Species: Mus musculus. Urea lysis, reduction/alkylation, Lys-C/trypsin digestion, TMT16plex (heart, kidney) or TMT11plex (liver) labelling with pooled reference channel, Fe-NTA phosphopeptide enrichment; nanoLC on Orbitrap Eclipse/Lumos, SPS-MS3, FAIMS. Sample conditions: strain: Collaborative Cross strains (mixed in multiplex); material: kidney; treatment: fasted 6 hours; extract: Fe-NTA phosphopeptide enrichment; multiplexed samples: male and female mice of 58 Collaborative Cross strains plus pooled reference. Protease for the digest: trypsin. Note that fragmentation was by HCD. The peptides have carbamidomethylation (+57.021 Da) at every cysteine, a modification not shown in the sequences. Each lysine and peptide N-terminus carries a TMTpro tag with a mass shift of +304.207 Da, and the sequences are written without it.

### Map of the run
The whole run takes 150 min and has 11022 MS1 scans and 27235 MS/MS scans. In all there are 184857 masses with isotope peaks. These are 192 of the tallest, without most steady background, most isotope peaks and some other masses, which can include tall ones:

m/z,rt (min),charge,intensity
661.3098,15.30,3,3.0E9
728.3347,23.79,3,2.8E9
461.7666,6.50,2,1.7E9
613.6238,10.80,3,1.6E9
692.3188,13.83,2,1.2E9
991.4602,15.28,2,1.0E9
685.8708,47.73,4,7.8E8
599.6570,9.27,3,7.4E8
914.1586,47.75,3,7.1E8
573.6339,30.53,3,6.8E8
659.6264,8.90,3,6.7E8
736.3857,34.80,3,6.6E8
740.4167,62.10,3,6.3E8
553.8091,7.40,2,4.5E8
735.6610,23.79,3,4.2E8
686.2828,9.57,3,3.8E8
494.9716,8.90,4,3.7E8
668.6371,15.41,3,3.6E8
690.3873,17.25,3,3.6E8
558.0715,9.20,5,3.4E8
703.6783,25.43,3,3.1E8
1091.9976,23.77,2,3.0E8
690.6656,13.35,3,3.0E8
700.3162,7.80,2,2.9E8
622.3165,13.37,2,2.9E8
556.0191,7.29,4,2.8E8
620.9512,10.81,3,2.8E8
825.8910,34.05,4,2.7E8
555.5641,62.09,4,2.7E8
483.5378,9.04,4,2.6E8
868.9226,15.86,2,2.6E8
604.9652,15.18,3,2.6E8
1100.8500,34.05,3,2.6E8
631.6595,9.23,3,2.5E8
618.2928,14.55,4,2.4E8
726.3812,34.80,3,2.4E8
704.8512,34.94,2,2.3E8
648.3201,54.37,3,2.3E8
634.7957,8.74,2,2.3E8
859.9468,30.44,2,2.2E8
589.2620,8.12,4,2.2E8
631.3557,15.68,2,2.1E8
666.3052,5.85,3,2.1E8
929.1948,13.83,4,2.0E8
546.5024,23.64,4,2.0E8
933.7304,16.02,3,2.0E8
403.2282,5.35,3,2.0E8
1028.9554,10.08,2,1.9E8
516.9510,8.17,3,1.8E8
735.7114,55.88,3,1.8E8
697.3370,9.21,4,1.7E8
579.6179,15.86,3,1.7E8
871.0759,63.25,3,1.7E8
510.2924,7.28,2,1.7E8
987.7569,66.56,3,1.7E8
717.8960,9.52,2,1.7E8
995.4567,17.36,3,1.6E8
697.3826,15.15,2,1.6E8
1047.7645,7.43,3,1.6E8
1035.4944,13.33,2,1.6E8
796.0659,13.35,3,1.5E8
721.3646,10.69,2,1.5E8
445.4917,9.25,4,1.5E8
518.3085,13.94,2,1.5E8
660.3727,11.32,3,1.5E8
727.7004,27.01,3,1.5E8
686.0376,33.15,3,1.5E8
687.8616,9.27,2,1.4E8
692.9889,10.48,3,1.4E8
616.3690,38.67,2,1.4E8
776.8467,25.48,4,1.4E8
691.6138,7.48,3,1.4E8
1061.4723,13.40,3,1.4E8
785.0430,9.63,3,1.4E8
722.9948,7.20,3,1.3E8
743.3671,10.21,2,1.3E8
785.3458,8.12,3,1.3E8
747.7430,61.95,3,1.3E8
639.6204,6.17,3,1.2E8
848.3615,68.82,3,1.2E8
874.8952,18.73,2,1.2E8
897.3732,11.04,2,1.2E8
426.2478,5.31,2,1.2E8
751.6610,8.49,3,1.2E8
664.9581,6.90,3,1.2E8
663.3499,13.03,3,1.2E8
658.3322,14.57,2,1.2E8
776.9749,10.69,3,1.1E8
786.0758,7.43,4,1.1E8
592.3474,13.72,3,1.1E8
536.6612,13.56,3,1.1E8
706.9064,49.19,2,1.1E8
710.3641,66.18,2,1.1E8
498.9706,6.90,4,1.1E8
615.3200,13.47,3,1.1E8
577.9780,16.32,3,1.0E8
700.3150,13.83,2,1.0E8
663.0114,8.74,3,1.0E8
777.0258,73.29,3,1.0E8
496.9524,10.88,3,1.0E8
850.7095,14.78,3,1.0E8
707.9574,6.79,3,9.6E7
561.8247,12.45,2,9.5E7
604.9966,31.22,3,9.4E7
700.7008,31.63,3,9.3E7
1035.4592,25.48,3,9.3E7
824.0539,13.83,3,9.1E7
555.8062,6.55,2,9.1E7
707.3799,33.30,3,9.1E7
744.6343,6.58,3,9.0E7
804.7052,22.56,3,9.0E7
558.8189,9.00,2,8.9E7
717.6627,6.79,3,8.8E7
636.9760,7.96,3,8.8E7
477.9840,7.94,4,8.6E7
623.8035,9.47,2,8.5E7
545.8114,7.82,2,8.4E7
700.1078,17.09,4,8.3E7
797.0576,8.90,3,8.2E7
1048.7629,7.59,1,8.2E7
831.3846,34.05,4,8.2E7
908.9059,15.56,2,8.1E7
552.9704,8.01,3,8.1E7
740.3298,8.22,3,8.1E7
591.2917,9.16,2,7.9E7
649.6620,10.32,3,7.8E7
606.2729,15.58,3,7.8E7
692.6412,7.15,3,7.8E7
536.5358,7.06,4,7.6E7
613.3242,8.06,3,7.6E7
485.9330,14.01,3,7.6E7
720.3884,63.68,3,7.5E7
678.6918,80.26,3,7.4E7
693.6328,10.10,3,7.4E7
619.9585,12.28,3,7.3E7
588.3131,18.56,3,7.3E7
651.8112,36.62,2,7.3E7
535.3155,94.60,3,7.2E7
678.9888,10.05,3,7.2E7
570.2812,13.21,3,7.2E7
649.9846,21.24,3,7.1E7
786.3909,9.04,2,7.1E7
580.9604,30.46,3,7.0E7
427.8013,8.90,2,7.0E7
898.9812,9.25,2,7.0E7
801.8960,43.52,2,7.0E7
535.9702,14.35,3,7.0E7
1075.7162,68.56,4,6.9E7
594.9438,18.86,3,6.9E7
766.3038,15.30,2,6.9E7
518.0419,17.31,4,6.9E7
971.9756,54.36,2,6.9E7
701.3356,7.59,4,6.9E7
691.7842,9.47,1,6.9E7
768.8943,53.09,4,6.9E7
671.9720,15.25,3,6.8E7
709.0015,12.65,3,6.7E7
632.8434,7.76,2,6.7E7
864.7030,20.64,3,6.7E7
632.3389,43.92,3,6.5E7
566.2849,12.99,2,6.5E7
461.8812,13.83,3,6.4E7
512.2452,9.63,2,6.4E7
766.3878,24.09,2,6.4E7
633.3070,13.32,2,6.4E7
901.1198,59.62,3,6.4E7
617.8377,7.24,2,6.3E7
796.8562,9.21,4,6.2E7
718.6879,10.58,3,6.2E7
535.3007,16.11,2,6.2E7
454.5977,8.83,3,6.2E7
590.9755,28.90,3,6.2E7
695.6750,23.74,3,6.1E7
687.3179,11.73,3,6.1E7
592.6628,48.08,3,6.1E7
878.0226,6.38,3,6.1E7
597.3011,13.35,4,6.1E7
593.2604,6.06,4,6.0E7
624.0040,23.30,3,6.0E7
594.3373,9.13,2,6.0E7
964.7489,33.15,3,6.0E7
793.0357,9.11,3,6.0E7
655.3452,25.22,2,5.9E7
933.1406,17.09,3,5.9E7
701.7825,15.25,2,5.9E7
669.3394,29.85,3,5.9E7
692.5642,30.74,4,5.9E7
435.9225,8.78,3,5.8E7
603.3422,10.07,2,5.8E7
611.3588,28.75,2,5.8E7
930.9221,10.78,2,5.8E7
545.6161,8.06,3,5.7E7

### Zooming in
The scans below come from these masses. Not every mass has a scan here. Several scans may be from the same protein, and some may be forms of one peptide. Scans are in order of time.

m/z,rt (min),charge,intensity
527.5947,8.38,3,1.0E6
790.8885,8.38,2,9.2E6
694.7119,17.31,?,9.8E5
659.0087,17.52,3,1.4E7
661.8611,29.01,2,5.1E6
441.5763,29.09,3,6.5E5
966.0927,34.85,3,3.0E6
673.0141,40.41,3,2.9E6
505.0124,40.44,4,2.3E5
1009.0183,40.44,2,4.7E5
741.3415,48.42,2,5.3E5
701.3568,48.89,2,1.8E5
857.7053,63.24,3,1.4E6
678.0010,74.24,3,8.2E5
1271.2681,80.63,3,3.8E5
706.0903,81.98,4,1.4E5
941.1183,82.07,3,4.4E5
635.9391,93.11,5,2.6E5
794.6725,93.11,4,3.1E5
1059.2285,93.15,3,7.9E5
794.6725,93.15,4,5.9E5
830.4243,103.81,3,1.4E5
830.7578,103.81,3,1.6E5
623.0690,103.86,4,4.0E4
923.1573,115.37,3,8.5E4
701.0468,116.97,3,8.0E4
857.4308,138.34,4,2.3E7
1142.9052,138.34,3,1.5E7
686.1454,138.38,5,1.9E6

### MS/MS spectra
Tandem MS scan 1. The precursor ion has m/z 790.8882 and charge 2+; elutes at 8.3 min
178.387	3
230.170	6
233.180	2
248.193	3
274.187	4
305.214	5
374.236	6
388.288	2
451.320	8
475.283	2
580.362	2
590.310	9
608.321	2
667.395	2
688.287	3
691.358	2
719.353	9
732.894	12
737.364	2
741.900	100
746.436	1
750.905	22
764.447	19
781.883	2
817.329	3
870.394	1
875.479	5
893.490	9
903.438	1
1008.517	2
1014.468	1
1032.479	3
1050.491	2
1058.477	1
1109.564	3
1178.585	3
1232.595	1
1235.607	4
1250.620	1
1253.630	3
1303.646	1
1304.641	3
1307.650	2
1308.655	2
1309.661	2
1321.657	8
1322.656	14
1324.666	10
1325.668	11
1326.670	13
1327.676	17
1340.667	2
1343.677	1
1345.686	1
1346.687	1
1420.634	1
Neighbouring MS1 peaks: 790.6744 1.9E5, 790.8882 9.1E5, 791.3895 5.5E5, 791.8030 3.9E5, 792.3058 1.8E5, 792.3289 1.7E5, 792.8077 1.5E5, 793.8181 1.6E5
Sequence: S[Phospho]TDEPSEK [almost certain, 98%]
Source protein: Fructose-1,6-bisphosphatase 1 (Fbp1, Q9QXD6)
Fragment matches: 305.214 (intact tag), 451.320 (y1), 475.283 (b2-H3PO4), 580.362 (y2), 590.310 (b3-H3PO4), 667.395 (y3), 688.287 (b3), 719.353 (b4-H3PO4), 741.900 (prec-H3PO4++), 746.436 (y4-H2O), 764.447 (y4), 781.883 (prec-H2O++), 817.329 (b4), 875.479 (y5-H2O), 893.490 (y5), 903.438 (b6-H3PO4), 1008.517 (y6), 1032.479 (b7-H3PO4), 1109.564 (y7)

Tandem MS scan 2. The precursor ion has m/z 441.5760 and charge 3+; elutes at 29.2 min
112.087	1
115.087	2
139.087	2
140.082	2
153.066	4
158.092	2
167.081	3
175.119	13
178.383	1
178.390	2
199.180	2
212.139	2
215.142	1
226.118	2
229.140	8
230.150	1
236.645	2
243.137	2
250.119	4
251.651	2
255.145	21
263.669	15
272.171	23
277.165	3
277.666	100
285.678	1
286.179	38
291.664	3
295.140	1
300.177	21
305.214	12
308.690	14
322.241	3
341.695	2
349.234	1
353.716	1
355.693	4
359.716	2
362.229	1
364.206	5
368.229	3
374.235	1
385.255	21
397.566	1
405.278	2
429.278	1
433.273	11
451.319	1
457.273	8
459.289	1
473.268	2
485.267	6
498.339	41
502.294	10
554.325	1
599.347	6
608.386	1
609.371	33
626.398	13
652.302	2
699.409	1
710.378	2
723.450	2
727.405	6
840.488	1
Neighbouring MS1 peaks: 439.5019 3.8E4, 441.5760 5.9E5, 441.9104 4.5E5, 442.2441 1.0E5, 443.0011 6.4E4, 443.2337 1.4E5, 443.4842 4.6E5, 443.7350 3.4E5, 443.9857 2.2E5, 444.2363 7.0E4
Sequence: QS[Phospho]PQLLPR [almost certain, 99%]
Source protein: Metaxin (Mtx3, D3YTP3)
Fragment matches: 112.087 (Imm-R-NH3), 158.092 (y1-NH3), 175.119 (y1), 226.118 (int. PQ), 255.145 (y2-NH3), 272.171 (y2), 305.214 (intact tag), 353.716 (y6-NH3++), 362.229 (y6++), 368.229 (y3-NH3), 385.255 (y3), 405.278 (a1), 433.273 (b1), 498.339 (y4), 502.294 (b2-H3PO4), 599.347 (b3-H3PO4), 609.371 (y5-NH3), 626.398 (y5), 723.450 (y6), 727.405 (b4-H3PO4), 840.488 (b5-H3PO4)

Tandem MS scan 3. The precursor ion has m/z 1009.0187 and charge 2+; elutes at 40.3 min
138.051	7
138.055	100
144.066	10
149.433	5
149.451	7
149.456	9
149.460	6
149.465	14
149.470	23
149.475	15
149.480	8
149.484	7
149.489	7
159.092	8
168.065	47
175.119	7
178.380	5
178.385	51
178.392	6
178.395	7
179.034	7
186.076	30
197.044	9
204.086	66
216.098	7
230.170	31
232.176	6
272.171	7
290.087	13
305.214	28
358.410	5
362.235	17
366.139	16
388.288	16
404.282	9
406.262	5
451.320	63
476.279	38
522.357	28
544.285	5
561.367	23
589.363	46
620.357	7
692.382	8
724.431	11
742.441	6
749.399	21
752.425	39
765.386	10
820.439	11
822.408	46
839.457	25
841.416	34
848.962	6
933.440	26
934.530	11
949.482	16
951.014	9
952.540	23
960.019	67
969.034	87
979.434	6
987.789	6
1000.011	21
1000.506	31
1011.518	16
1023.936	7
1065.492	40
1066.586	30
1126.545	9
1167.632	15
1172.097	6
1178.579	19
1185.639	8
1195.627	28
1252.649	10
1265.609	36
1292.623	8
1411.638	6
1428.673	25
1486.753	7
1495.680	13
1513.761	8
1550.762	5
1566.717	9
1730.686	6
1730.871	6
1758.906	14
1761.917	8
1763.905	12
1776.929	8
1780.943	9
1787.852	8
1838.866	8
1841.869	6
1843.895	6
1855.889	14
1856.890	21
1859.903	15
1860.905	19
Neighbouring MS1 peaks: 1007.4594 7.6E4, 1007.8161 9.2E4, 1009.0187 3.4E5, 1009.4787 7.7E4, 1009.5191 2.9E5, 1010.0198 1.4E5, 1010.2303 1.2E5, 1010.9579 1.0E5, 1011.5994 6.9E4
Sequence: GNIYSLNEGY[Phospho]AK [almost certain, 99%]
Source protein: Fructose-1,6-bisphosphatase 1 (Fbp1, Q9QXD6)
Fragment matches: 305.214 (intact tag), 362.235 (b1), 451.320 (y1), 476.279 (b2), 522.357 (y2), 561.367 (a3), 589.363 (b3), 724.431 (a4), 752.425 (b4), 765.386 (y3), 822.408 (y4), 839.457 (b5), 933.440 (y5-H2O), 934.530 (b6-H2O), 952.540 (b6), 1000.011 (prec-H2O++), 1000.506 (prec-NH3++), 1065.492 (y6), 1066.586 (b7), 1167.632 (a8), 1178.579 (y7), 1195.627 (b8), 1252.649 (b9), 1265.609 (y8), 1411.638 (y9-NH3), 1428.673 (y9), 1495.680 (b10), 1566.717 (b11)

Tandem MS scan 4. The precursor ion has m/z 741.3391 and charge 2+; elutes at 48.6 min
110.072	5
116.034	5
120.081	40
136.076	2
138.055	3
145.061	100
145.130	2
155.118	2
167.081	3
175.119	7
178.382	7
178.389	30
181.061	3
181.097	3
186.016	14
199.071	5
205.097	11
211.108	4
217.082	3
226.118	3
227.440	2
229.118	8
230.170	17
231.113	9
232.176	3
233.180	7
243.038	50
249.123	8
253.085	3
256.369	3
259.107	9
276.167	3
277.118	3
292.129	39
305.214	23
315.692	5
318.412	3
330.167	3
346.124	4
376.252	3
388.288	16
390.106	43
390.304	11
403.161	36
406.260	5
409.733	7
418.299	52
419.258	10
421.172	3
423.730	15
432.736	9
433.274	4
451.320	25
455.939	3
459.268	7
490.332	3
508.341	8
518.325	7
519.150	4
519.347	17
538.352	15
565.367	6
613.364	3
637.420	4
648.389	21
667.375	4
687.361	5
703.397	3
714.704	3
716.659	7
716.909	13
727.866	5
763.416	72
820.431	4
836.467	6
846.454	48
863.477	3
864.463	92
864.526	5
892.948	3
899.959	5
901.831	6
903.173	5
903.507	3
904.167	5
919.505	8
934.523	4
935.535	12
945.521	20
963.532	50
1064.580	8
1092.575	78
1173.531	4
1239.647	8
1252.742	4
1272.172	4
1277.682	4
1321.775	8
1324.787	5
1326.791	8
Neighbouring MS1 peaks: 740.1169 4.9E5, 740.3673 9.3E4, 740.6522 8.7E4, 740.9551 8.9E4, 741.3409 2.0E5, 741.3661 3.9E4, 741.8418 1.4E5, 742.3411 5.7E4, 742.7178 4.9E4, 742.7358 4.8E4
Sequence: ITEDTVEFGS[Phospho] [almost certain, 99%]
Source protein: ATP-binding cassette sub-family D member 3 (Abcd3, P55096)
Fragment matches: 120.081 (Imm-F), 145.061 (y2-H3PO4), 186.016 (y1), 199.071 (int. DT-H2O), 205.097 (int. FG), 211.108 (int. VE-H2O), 217.082 (int. DT), 229.118 (int. VE), 243.038 (y2), 249.123 (int. EF-CO), 259.107 (int. EF-H2O), 277.118 (int. EF), 292.129 (y3-H3PO4), 305.214 (intact tag), 330.167 (int. TVE), 346.124 (int. TED), 390.106 (y3), 390.304 (a1), 418.299 (b1), 421.172 (y4-H3PO4), 519.150 (y4), 519.347 (b2), 648.389 (b3), 763.416 (b4), 836.467 (a5), 846.454 (b5-H2O), 864.463 (b5), 935.535 (a6), 945.521 (b6-H2O), 963.532 (b6), 1064.580 (a7), 1092.575 (b7), 1239.647 (b8)

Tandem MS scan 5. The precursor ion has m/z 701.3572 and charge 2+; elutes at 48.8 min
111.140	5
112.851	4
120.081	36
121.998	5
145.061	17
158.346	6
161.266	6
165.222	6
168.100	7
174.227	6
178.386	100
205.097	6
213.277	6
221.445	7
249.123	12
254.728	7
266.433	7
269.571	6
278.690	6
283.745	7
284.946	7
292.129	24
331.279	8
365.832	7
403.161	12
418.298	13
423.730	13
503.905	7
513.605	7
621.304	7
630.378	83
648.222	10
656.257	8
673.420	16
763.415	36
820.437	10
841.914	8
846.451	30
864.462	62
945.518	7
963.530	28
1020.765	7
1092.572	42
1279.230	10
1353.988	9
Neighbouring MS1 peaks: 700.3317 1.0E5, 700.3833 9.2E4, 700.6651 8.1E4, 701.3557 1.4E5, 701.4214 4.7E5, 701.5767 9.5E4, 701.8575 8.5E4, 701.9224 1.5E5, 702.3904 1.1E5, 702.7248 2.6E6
Relative to scan 4, the neutral mass is about 79.96 Da lighter. Shared peaks include scan 4's b1, b4, b5, b6 and b7.
Sequence: ITEDTVEFGS [highly likely, 90%]
Source protein: ATP-binding cassette sub-family D member 3 (Abcd3, P55096)
Fragment matches: 120.081 (Imm-F), 145.061 (y2-H2O), 205.097 (int. FG), 292.129 (y3-H2O), 418.298 (b1), 630.378 (b3-H2O), 763.415 (b4), 846.451 (b5-H2O), 864.462 (b5), 945.518 (b6-H2O), 963.530 (b6), 1092.572 (b7)

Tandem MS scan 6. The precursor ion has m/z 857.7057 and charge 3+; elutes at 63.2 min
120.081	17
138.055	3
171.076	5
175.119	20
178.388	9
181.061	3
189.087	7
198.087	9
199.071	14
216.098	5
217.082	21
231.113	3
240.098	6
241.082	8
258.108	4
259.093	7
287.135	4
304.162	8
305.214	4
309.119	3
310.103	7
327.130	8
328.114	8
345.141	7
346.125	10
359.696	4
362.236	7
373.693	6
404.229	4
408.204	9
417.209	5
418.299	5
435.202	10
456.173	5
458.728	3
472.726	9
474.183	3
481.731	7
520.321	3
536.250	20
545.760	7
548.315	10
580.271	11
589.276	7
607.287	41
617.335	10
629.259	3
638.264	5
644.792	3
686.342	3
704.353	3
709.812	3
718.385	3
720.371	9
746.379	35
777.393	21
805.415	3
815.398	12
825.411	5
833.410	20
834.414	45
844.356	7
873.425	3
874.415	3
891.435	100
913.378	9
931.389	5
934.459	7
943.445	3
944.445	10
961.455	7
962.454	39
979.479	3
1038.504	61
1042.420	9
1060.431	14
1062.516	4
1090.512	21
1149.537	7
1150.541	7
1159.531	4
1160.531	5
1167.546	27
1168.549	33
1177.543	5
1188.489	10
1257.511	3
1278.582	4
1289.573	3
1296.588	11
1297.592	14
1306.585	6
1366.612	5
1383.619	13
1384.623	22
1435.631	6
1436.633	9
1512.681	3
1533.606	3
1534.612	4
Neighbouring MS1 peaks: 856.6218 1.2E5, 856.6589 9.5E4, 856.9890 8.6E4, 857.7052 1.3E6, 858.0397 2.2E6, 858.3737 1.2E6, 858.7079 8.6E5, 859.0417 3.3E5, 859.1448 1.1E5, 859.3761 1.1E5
Sequence: GWS[Phospho]ESEQSEEFGGGIATMER [almost certain, 99%]
Source protein: LIM domain and actin-binding protein 1 (Lima1, Q9ERG0)
Fragment matches: 120.081 (Imm-F), 175.119 (y1), 189.087 (int. ES-CO), 198.087 (int. QS-H2O), 199.071 (int. ES-H2O), 216.098 (int. QS), 217.082 (int. ES), 240.098 (int. EQ-H2O), 241.082 (int. EE-H2O), 258.108 (int. EQ), 259.093 (int. EE), 287.135 (y2-NH3), 304.162 (y2), 305.214 (intact tag), 327.130 (int. SEQ-H2O), 328.114 (int. ESE-H2O), 345.141 (int. SEQ), 346.125 (int. ESE), 362.236 (b1), 435.202 (y3), 474.183 (int. ESEQ), 520.321 (a2), 536.250 (y4), 548.315 (b2), 589.276 (y5-H2O), 607.287 (y5), 617.335 (b3-H3PO4), 720.371 (y6), 746.379 (b4-H3PO4), 777.393 (y7), 833.410 (b5-H3PO4), 834.414 (y8), 844.356 (b4), 873.425 (y9-H2O), 874.415 (y9-NH3), 891.435 (y9), 913.378 (b5-H2O), 931.389 (b5), 962.454 (b6-H3PO4), 1038.504 (y10), 1042.420 (b6-H2O), 1060.431 (b6), 1090.512 (b7-H3PO4), 1149.537 (y11-H2O), 1150.541 (y11-H2O M+1), 1167.546 (y11), 1168.549 (y11 M+1), 1177.543 (b8-H3PO4), 1188.489 (b7), 1257.511 (b8-H2O), 1278.582 (y12-H2O), 1296.588 (y12), 1297.592 (y12 M+1), 1306.585 (b9-H3PO4), 1383.619 (y13), 1384.623 (y13 M+1), 1435.631 (b10-H3PO4), 1436.633 (b10-H3PO4 M+1), 1533.606 (b10), 1534.612 (b10 M+1)

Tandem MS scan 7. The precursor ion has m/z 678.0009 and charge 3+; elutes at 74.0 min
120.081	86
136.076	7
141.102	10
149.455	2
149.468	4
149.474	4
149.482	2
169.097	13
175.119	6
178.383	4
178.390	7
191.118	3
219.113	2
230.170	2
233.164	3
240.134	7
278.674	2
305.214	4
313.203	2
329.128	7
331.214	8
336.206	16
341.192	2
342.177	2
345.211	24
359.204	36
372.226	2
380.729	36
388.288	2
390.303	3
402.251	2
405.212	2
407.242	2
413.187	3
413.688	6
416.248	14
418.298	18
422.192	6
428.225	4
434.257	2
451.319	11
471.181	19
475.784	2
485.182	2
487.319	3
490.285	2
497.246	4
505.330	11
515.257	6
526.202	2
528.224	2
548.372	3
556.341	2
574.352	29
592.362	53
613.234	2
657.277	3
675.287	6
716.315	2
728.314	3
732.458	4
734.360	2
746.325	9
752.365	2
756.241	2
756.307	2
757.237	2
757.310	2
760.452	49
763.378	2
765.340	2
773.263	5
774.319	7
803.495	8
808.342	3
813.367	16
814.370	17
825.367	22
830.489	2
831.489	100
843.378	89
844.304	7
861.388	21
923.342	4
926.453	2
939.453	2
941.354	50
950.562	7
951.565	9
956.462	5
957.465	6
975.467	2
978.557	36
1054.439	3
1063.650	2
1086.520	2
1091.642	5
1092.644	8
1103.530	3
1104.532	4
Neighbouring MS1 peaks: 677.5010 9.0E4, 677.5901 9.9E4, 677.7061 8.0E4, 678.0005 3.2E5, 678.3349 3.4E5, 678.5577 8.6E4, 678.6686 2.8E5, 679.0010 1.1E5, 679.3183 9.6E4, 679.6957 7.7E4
Sequence: LSSPAAFLPACSS[Phospho]PSR [almost certain, 98%]
Source protein: C2 domain-containing protein 5 (C2cd5, Q7TPS5)
Fragment matches: 120.081 (Imm-F), 141.102 (int. PA-CO), 169.097 (int. PA), 175.119 (y1), 191.118 (int. AF-CO), 219.113 (int. AF), 240.134 (int. PAA), 305.214 (intact tag), 329.128 (int. PAC), 341.192 (y3-H2O), 342.177 (y3-NH3), 359.204 (y3), 390.303 (a1), 418.298 (b1), 422.192 (y8-H3PO4++), 428.225 (y4-H3PO4), 471.181 (y8++), 487.319 (b2-H2O), 505.330 (b2), 515.257 (y5-H3PO4), 526.202 (y4), 574.352 (b3-H2O), 592.362 (b3), 613.234 (y5), 675.287 (y6-H3PO4), 732.458 (a5), 746.325 (y7-H3PO4), 756.241 (y6-NH3), 760.452 (b5), 773.263 (y6), 803.495 (a6), 831.489 (b6), 843.378 (y8-H3PO4), 844.304 (y7), 923.342 (y8-H2O), 941.354 (y8), 950.562 (a7), 951.565 (a7 M+1), 956.462 (y9-H3PO4), 957.465 (y9-H3PO4 M+1), 978.557 (b7), 1054.439 (y9), 1063.650 (a8), 1091.642 (b8), 1103.530 (y10-H3PO4)

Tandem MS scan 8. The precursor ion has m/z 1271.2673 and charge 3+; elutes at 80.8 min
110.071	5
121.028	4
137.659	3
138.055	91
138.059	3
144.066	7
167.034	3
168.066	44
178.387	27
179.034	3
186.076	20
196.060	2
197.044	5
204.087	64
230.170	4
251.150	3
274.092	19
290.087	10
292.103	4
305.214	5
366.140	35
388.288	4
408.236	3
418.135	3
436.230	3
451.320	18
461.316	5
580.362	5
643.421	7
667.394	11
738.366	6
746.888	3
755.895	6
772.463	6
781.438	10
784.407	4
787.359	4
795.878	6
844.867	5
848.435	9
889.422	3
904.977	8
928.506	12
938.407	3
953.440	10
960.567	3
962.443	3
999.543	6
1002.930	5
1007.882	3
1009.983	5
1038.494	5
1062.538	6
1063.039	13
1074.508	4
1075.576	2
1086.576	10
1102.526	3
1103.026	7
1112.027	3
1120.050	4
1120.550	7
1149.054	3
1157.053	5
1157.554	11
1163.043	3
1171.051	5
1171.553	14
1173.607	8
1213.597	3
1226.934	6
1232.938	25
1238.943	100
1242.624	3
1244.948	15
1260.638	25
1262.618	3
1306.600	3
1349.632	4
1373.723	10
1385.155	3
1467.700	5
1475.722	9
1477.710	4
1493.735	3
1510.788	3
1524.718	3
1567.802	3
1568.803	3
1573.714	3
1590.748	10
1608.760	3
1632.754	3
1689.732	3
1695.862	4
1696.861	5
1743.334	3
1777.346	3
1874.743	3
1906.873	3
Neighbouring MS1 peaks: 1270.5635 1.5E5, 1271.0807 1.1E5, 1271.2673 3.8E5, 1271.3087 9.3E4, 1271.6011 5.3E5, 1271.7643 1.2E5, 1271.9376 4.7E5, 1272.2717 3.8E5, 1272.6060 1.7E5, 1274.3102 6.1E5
Sequence: RLS[Phospho]ENNCSLDDWEIGAGHLSSSAFNSEK [more likely than not, 65%]; alternatively RLSENNCS[Phospho]LDDWEIGAGHLSSSAFNSEK [less likely, 30%]
Source protein: LIM domain and actin-binding protein 1 (Lima1, Q9ERG0)
Fragment matches for the first candidate: 110.071 (Imm-H), 305.214 (intact tag), 451.320 (y1), 461.316 (b1), 580.362 (y2), 643.421 (b3-H3PO4), 667.394 (y3), 738.366 (b10-H3PO4++), 746.888 (y11-H2O++), 755.895 (y11++), 772.463 (b4-H3PO4), 781.438 (y4), 784.407 (y12++), 787.359 (b10++), 795.878 (b11-H3PO4++), 844.867 (b11++), 848.435 (y14++), 904.977 (y15++), 928.506 (y5), 953.440 (b13-H3PO4++), 999.543 (y6), 1009.983 (b14-H3PO4++), 1038.494 (b15-H3PO4++), 1062.538 (y17++), 1063.039 (y17++ M+1), 1086.576 (y7), 1102.526 (b17-H3PO4++), 1103.026 (b17-H3PO4++ M+1), 1120.050 (y18++), 1120.550 (y18++ M+1), 1171.051 (b18-H3PO4++), 1173.607 (y8), 1242.624 (y9-H2O), 1260.638 (y9), 1373.723 (y10), 1475.722 (b10-H3PO4), 1510.788 (y11), 1567.802 (y12), 1568.803 (y12 M+1), 1573.714 (b10), 1590.748 (b11-H3PO4), 1695.862 (y14), 1696.861 (y14 M+1)

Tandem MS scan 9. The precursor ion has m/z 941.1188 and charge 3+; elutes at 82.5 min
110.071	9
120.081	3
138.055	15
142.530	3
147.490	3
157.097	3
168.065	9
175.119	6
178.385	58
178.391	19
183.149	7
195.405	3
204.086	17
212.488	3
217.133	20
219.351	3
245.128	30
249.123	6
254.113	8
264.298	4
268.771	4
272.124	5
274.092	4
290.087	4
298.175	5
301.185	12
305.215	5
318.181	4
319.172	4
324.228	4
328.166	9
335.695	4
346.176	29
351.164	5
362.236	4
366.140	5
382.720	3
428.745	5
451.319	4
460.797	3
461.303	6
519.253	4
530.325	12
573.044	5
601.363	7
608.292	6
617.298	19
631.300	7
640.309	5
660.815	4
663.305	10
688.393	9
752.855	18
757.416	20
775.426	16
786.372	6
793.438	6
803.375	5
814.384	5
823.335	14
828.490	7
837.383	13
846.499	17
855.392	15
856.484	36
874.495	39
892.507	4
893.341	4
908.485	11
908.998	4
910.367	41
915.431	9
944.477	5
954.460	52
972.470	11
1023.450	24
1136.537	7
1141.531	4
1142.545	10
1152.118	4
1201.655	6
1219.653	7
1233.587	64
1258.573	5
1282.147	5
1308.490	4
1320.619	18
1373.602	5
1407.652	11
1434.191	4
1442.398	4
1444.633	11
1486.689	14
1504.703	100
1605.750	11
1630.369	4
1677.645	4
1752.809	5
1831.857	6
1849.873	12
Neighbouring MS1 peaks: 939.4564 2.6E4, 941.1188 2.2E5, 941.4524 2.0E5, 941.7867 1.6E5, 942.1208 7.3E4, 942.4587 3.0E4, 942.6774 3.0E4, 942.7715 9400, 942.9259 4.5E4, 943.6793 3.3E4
Sequence: GVS[Phospho]ASSVPFTPSSPLLSCSQEGSR [highly likely, 95%]
Source protein: ARF GTPase-activating protein GIT1 (Git1, Q68FF6)
Fragment matches: 120.081 (Imm-F), 175.119 (y1), 217.133 (int. PF-CO), 245.128 (int. PF), 249.123 (int. FT), 254.113 (int. PSS-H2O), 272.124 (int. PSS), 298.175 (int. SPL), 305.215 (intact tag), 319.172 (y3), 324.228 (int. PLL), 328.166 (int. PFT-H2O), 346.176 (int. PFT), 362.236 (b1), 461.303 (b2), 530.325 (b3-H3PO4), 601.363 (b4-H3PO4), 608.292 (y11-H2O++), 617.298 (y11++), 660.815 (y12++), 663.305 (y6), 688.393 (b5-H3PO4), 752.855 (y14++), 775.426 (b6-H3PO4), 786.372 (b5), 803.375 (y15++), 823.335 (y7), 855.392 (b6-H2O), 874.495 (b7-H3PO4), 893.341 (y8-NH3), 910.367 (y8), 944.477 (a7), 954.460 (b7-H2O), 972.470 (b7), 1023.450 (y9), 1136.537 (y10), 1219.653 (b10-H3PO4), 1233.587 (y11), 1320.619 (y12), 1407.652 (y13), 1486.689 (y14-H2O), 1504.703 (y14), 1605.750 (y15), 1752.809 (y16), 1831.857 (y17-H2O), 1849.873 (y17)

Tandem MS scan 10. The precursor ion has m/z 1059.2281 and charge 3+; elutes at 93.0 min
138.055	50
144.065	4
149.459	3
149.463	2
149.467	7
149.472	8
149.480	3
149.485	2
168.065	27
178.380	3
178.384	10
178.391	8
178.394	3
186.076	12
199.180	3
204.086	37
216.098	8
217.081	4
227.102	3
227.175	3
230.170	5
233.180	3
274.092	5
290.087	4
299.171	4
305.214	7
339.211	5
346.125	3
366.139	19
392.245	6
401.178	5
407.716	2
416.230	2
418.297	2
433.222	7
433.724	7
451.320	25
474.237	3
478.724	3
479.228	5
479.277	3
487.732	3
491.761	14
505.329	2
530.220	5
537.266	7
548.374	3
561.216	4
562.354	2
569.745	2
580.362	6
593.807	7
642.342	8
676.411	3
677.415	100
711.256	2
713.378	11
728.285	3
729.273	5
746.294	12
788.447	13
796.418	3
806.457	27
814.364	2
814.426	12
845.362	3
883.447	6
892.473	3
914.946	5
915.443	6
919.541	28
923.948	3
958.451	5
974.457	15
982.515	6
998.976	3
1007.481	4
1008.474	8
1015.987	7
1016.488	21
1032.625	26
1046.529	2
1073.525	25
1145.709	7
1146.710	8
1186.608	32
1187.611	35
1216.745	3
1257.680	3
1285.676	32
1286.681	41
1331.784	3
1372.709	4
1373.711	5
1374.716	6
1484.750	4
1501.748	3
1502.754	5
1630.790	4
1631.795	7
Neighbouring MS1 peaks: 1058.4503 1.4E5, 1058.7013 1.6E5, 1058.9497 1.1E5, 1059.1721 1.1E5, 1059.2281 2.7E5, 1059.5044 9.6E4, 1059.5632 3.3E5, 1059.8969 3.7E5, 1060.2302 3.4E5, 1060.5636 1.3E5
Sequence: SSYATCVLVSEENTNAIIIEPEK [almost certain, 99%]
Source protein: Fructose-1,6-bisphosphatase 1 (Fbp1, Q9QXD6)
Fragment matches: 199.180 (int. II-CO), 216.098 (int. NT), 217.081 (int. SE), 227.102 (int. EP), 227.175 (int. II), 299.171 (int. NAI), 305.214 (intact tag), 339.211 (y3++), 346.125 (int. SEE), 392.245 (b1), 401.178 (int. NTNA), 451.320 (y1), 474.237 (int. TCVL), 479.277 (b2), 562.354 (y2-H2O), 580.362 (y2), 642.342 (b3), 677.415 (y3), 713.378 (b4), 788.447 (y4-H2O), 796.418 (b5-H2O), 806.457 (y4), 814.426 (b5), 919.541 (y5), 974.457 (b6), 1032.625 (y6), 1073.525 (b7), 1145.709 (y7), 1146.710 (y7 M+1), 1186.608 (b8), 1187.611 (b8 M+1), 1216.745 (y8), 1257.680 (a9), 1285.676 (b9), 1286.681 (b9 M+1), 1372.709 (b10), 1373.711 (b10 M+1), 1374.716 (b10 M+2), 1501.748 (b11), 1502.754 (b11 M+1), 1630.790 (b12), 1631.795 (b12 M+1)

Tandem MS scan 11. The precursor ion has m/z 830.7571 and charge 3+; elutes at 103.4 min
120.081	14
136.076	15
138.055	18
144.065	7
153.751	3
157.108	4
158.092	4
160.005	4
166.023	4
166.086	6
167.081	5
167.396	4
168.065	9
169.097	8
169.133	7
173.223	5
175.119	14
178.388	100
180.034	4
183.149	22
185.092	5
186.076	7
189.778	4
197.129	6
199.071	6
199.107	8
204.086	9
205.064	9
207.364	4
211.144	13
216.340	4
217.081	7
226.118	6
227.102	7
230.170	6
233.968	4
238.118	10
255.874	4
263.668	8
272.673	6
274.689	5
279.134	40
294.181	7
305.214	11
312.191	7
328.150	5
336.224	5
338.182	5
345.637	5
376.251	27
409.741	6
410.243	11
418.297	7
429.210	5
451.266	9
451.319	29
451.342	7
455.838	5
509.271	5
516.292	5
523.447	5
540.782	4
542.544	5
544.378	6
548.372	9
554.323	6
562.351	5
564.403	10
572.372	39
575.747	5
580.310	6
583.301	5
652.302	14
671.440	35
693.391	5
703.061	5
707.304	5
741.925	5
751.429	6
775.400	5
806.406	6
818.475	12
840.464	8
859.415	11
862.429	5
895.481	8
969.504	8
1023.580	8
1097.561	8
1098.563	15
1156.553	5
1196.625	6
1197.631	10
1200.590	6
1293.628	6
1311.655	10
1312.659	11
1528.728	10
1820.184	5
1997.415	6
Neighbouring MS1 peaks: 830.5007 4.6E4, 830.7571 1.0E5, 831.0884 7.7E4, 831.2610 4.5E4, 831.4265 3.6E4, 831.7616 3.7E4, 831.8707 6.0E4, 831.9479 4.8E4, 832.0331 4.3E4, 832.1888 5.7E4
Sequence: APVVM[Oxidation]GSSEDVQEFLEIYR with an M+1 precursor [almost certain, 99%]
Source protein: Fructose-1,6-bisphosphatase 1 (Fbp1, Q9QXD6)
Fragment matches: 120.081 (Imm-F), 136.076 (Imm-Y), 157.108 (y1-H2O), 158.092 (y1-NH3), 175.119 (y1), 305.214 (intact tag), 338.182 (y2), 376.251 (b1), 451.266 (y3), 544.378 (a3), 572.372 (b3), 580.310 (y4), 671.440 (b4), 693.391 (y5), 818.475 (b5), 840.464 (y6), 969.504 (y7), 1097.561 (y8), 1098.563 (y8 M+1), 1196.625 (y9), 1197.631 (y9 M+1), 1293.628 (b10), 1311.655 (y10), 1312.659 (y10 M+1)

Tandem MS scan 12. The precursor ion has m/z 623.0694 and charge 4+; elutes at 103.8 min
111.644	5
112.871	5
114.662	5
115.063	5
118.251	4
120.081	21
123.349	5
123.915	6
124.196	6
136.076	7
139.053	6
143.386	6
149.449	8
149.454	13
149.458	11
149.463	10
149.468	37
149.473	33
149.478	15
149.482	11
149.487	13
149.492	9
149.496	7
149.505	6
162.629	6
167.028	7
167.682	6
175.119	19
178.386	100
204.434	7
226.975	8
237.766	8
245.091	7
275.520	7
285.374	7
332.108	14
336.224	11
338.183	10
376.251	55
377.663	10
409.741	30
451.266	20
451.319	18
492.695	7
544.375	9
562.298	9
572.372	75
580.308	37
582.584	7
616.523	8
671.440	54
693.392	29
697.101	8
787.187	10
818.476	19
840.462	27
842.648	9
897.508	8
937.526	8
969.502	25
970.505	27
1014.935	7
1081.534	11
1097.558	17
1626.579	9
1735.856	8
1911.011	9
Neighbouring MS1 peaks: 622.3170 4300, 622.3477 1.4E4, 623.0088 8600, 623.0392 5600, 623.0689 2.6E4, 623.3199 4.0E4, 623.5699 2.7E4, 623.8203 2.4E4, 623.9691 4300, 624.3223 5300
Sequence: APVVM[Oxidation]GSSEDVQEFLEIYR [almost certain, 99%]
Source protein: Fructose-1,6-bisphosphatase 1 (Fbp1, Q9QXD6)
Fragment matches: 120.081 (Imm-F), 136.076 (Imm-Y), 175.119 (y1), 332.108 (int. SED), 338.183 (y2), 376.251 (b1), 451.266 (y3), 544.375 (a3), 562.298 (y4-H2O), 572.372 (b3), 580.308 (y4), 671.440 (b4), 693.392 (y5), 818.476 (b5), 840.462 (y6), 969.502 (y7), 970.505 (y7 M+1), 1097.558 (y8)

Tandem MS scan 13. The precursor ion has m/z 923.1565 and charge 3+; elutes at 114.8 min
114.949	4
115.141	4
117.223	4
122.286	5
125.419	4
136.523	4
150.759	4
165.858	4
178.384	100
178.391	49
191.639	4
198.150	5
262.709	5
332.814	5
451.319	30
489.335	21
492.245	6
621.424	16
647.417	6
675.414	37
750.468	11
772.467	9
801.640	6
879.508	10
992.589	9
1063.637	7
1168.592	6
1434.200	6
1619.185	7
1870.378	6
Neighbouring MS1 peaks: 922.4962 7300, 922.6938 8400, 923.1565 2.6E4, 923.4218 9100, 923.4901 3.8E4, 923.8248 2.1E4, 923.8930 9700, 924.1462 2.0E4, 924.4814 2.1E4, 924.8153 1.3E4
Sequence: IAWPPPAELGGS[Phospho]GSALEEGIK [about even, 50%]; alternatively IAWPPPAELGGSGS[Phospho]ALEEGIK [about even, 40%]
Source protein: LIM domain and actin-binding protein 1 (Lima1, Q9ERG0)
Fragment matches for the first candidate: 451.319 (y1), 489.335 (b2), 492.245 (int. PPPAE), 621.424 (y3), 647.417 (a3), 675.414 (b3), 750.468 (y4), 772.467 (b4), 879.508 (y5), 992.589 (y6), 1063.637 (y7)

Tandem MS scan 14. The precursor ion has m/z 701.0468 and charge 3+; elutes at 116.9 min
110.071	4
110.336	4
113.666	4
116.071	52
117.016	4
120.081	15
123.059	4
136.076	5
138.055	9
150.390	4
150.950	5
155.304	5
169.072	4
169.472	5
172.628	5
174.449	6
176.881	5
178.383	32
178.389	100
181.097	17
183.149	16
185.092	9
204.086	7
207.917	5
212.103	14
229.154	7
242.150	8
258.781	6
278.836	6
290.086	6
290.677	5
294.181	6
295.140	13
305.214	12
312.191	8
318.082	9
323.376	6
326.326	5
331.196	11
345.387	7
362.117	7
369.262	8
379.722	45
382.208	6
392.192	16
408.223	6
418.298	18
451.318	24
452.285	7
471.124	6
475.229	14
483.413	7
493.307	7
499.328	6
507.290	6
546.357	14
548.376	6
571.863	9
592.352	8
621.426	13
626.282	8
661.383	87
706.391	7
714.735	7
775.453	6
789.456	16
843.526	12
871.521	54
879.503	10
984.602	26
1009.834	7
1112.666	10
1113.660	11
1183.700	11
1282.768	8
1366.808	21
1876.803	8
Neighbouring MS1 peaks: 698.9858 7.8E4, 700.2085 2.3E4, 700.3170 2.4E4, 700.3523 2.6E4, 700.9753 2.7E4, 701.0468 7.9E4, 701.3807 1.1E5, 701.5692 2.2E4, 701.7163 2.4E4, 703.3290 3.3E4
Sequence: IQDPLLQAVT[Phospho]PNPTLP [about even, 60%]; alternatively IQDPLLQAVTPNPT[Phospho]LP [about even, 40%]
Source protein: tRNA (guanine-N(7)-)-methyltransferase (Mettl1, Q9Z120)
Fragment matches for the first candidate: 116.071 (y1), 229.154 (y2), 305.214 (intact tag), 312.191 (y3-H2O), 418.298 (b1), 452.285 (int. PLLQ), 546.357 (b2), 661.383 (b3), 843.526 (a5), 871.521 (b5), 984.602 (b6), 1112.666 (b7), 1113.660 (b7 M+1), 1183.700 (b8), 1282.768 (b9)

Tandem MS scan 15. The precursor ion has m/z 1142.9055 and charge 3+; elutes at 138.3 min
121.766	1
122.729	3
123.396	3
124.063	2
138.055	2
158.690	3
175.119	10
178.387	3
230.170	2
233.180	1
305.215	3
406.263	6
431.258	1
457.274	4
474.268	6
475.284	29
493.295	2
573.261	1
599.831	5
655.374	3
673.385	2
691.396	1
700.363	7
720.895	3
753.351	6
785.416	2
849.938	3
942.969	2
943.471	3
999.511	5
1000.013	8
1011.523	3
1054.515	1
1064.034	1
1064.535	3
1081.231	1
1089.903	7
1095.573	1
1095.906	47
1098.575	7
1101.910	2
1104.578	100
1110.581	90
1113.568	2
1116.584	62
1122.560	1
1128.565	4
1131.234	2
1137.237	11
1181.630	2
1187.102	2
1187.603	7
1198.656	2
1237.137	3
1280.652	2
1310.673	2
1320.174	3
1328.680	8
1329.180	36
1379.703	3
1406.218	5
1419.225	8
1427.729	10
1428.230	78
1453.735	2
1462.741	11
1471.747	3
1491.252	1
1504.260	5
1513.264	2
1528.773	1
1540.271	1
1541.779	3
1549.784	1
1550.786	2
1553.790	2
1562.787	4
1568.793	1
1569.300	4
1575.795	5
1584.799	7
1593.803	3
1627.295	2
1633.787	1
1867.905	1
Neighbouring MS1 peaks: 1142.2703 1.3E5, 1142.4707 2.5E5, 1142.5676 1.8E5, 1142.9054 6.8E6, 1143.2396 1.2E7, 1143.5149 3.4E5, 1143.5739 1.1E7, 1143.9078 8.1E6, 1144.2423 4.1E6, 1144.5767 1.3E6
Sequence: TS[Phospho]PTPSVFVELGEEELEAVTARPEAVER [highly likely, 90%]; alternatively TSPT[Phospho]PSVFVELGEEELEAVTARPEAVER [less likely, 5%]
Source protein: Bcl-2-like protein 13 (Bcl2l13, P59017)
Fragment matches for the first candidate: 175.119 (y1), 305.215 (intact tag), 406.263 (b1), 474.268 (y4), 475.284 (b2-H3PO4), 573.261 (b2), 599.831 (y11++), 673.385 (b4-H3PO4), 700.363 (y6), 720.895 (y13++), 753.351 (b4-H2O), 785.416 (y14++), 849.938 (y15++), 942.969 (y17++), 943.471 (y17++ M+1), 999.511 (y18++), 1000.013 (y18++ M+1), 1011.523 (y9-NH3), 1054.515 (b7), 1064.034 (y19++), 1064.535 (y19++ M+1), 1113.568 (y20++), 1137.237 (prec-NH3+++), 1181.630 (y11-NH3), 1187.102 (y21++), 1198.656 (y11), 1310.673 (y12-NH3), 1320.174 (y24-NH3++), 1328.680 (y24++), 1419.225 (y26-NH3++), 1427.729 (y26++), 1428.230 (b24-H3PO4++), 1867.905 (y17-NH3)

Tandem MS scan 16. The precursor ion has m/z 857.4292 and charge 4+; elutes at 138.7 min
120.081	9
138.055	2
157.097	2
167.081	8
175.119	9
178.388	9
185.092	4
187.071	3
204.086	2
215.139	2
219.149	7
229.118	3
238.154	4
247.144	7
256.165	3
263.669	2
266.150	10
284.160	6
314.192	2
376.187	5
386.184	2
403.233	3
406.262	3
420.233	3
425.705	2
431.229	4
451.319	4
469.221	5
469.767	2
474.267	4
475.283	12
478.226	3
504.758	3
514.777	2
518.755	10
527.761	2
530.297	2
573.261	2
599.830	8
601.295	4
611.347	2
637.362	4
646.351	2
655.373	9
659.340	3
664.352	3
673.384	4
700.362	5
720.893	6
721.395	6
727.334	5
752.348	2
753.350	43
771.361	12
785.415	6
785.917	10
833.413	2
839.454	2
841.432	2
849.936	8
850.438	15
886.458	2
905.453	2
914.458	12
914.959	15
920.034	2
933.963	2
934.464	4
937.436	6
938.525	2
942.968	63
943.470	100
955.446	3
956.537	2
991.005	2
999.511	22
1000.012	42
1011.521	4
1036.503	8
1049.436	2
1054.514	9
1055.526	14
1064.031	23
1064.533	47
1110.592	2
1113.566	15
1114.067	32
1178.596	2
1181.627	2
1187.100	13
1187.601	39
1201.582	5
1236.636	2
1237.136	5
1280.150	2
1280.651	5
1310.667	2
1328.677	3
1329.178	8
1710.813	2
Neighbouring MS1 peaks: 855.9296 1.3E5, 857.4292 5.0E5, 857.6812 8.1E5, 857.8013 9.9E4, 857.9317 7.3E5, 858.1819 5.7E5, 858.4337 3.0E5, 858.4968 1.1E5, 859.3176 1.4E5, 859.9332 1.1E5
Same neutral mass as scan 15, at another charge and at about the same time. Recurring here: that scan's y14++, y15++, y17++, y18++, y19++, y20++, y21++ and y24++.
Sequence: TS[Phospho]PTPSVFVELGEEELEAVTARPEAVER [almost certain, 98%]
Source protein: Bcl-2-like protein 13 (Bcl2l13, P59017)
Fragment matches: 120.081 (Imm-F), 157.097 (int. PS-CO), 167.081 (int. PS-H2O), 175.119 (y1), 185.092 (int. PS), 187.071 (int. GE), 219.149 (int. VF-CO), 229.118 (int. VE), 247.144 (int. VF), 266.150 (int. PSV-H2O), 284.160 (int. PSV), 376.187 (int. FVE), 403.233 (y3), 406.262 (b1), 431.229 (int. PSVF), 474.267 (y4), 475.283 (b2-H3PO4), 514.777 (y9++), 530.297 (int. PSVFV), 573.261 (b2), 599.830 (y11++), 659.340 (int. PSVFVE), 664.352 (y12++), 673.384 (b4-H3PO4), 700.362 (y6), 720.893 (y13++), 721.395 (y13++ M+1), 753.350 (b4-H2O), 771.361 (b4), 785.415 (y14++), 785.917 (y14++ M+1), 849.936 (y15++), 850.438 (y15++ M+1), 905.453 (y16-H2O++), 914.458 (y16++), 914.959 (y16++ M+1), 933.963 (y17-H2O++), 934.464 (y17-NH3++), 937.436 (b6-H2O), 942.968 (y17++), 943.470 (y17++ M+1), 955.446 (b6), 956.537 (b7-H3PO4), 991.005 (y18-NH3++), 999.511 (y18++), 1000.012 (y18++ M+1), 1011.521 (y9-NH3), 1036.503 (b7-H2O), 1054.514 (b7), 1055.526 (y19-NH3++), 1064.031 (y19++), 1064.533 (y19++ M+1), 1110.592 (y10-NH3), 1113.566 (y20++), 1114.067 (y20++ M+1), 1178.596 (y21-NH3++), 1181.627 (y11-NH3), 1187.100 (y21++), 1201.582 (b8), 1236.636 (y22++), 1237.136 (y22++ M+1), 1280.150 (y23++), 1310.667 (y12-NH3), 1328.677 (y24++), 1329.178 (y24++ M+1)

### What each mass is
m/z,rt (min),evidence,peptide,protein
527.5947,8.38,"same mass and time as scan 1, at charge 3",S[Phospho]TDEPSEK,Fbp1
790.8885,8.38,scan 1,S[Phospho]TDEPSEK,Fbp1
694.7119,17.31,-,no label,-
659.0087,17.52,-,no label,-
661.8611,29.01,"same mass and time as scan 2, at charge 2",QS[Phospho]PQLLPR,Mtx3
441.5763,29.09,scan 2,QS[Phospho]PQLLPR,Mtx3
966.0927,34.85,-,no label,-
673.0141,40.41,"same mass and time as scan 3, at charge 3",GNIYSLNEGY[Phospho]AK,Fbp1
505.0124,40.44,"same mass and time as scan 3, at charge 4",GNIYSLNEGY[Phospho]AK,Fbp1
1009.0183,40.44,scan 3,GNIYSLNEGY[Phospho]AK,Fbp1
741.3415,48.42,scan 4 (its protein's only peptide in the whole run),ITEDTVEFGS[Phospho],Abcd3 (rests on one peptide)
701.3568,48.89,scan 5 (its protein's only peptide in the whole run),ITEDTVEFGS,Abcd3 (rests on one peptide)
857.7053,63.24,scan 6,GWS[Phospho]ESEQSEEFGGGIATMER,Lima1
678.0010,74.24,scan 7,LSSPAAFLPACSS[Phospho]PSR,C2cd5
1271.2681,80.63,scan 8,RLS[Phospho]ENNCSLDDWEIGAGHLSSSAFNSEK (site uncertain),Lima1
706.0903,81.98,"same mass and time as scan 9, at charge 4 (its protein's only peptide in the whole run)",GVS[Phospho]ASSVPFTPSSPLLSCSQEGSR,Git1 (rests on one peptide)
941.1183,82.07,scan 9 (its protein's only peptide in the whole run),GVS[Phospho]ASSVPFTPSSPLLSCSQEGSR,Git1 (rests on one peptide)
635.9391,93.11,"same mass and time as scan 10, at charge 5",SSYATCVLVSEENTNAIIIEPEK,Fbp1
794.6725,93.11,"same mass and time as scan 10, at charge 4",SSYATCVLVSEENTNAIIIEPEK,Fbp1
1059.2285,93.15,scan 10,SSYATCVLVSEENTNAIIIEPEK,Fbp1
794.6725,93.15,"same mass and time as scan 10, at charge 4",SSYATCVLVSEENTNAIIIEPEK,Fbp1
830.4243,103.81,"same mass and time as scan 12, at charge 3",APVVM[Oxidation]GSSEDVQEFLEIYR,Fbp1
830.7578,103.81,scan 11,APVVM[Oxidation]GSSEDVQEFLEIYR with an M+1 precursor,Fbp1
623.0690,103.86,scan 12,APVVM[Oxidation]GSSEDVQEFLEIYR,Fbp1
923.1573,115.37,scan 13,IAWPPPAELGGS[Phospho]GSALEEGIK (site uncertain),Lima1
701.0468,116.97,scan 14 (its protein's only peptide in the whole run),IQDPLLQAVT[Phospho]PNPTLP (site uncertain),Mettl1 (rests on one peptide)
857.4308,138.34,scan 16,TS[Phospho]PTPSVFVELGEEELEAVTARPEAVER,Bcl2l13
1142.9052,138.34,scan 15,TS[Phospho]PTPSVFVELGEEELEAVTARPEAVER (site uncertain),Bcl2l13
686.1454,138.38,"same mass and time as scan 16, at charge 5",TS[Phospho]PTPSVFVELGEEELEAVTARPEAVER,Bcl2l13

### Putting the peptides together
- Scans 1, 3, 10, 11 and 12: 4 peptides of Fructose-1,6-bisphosphatase 1 (Fbp1, Q9QXD6). These scans cover residues 88-110, 144-151, 207-218 and 315-333 of its 338 residues.
- Scans 6, 8 and 13: 3 peptides of LIM domain and actin-binding protein 1 (Lima1, Q9ERG0). These scans cover residues 223-250, 528-548 and 613-632 of its 753 residues.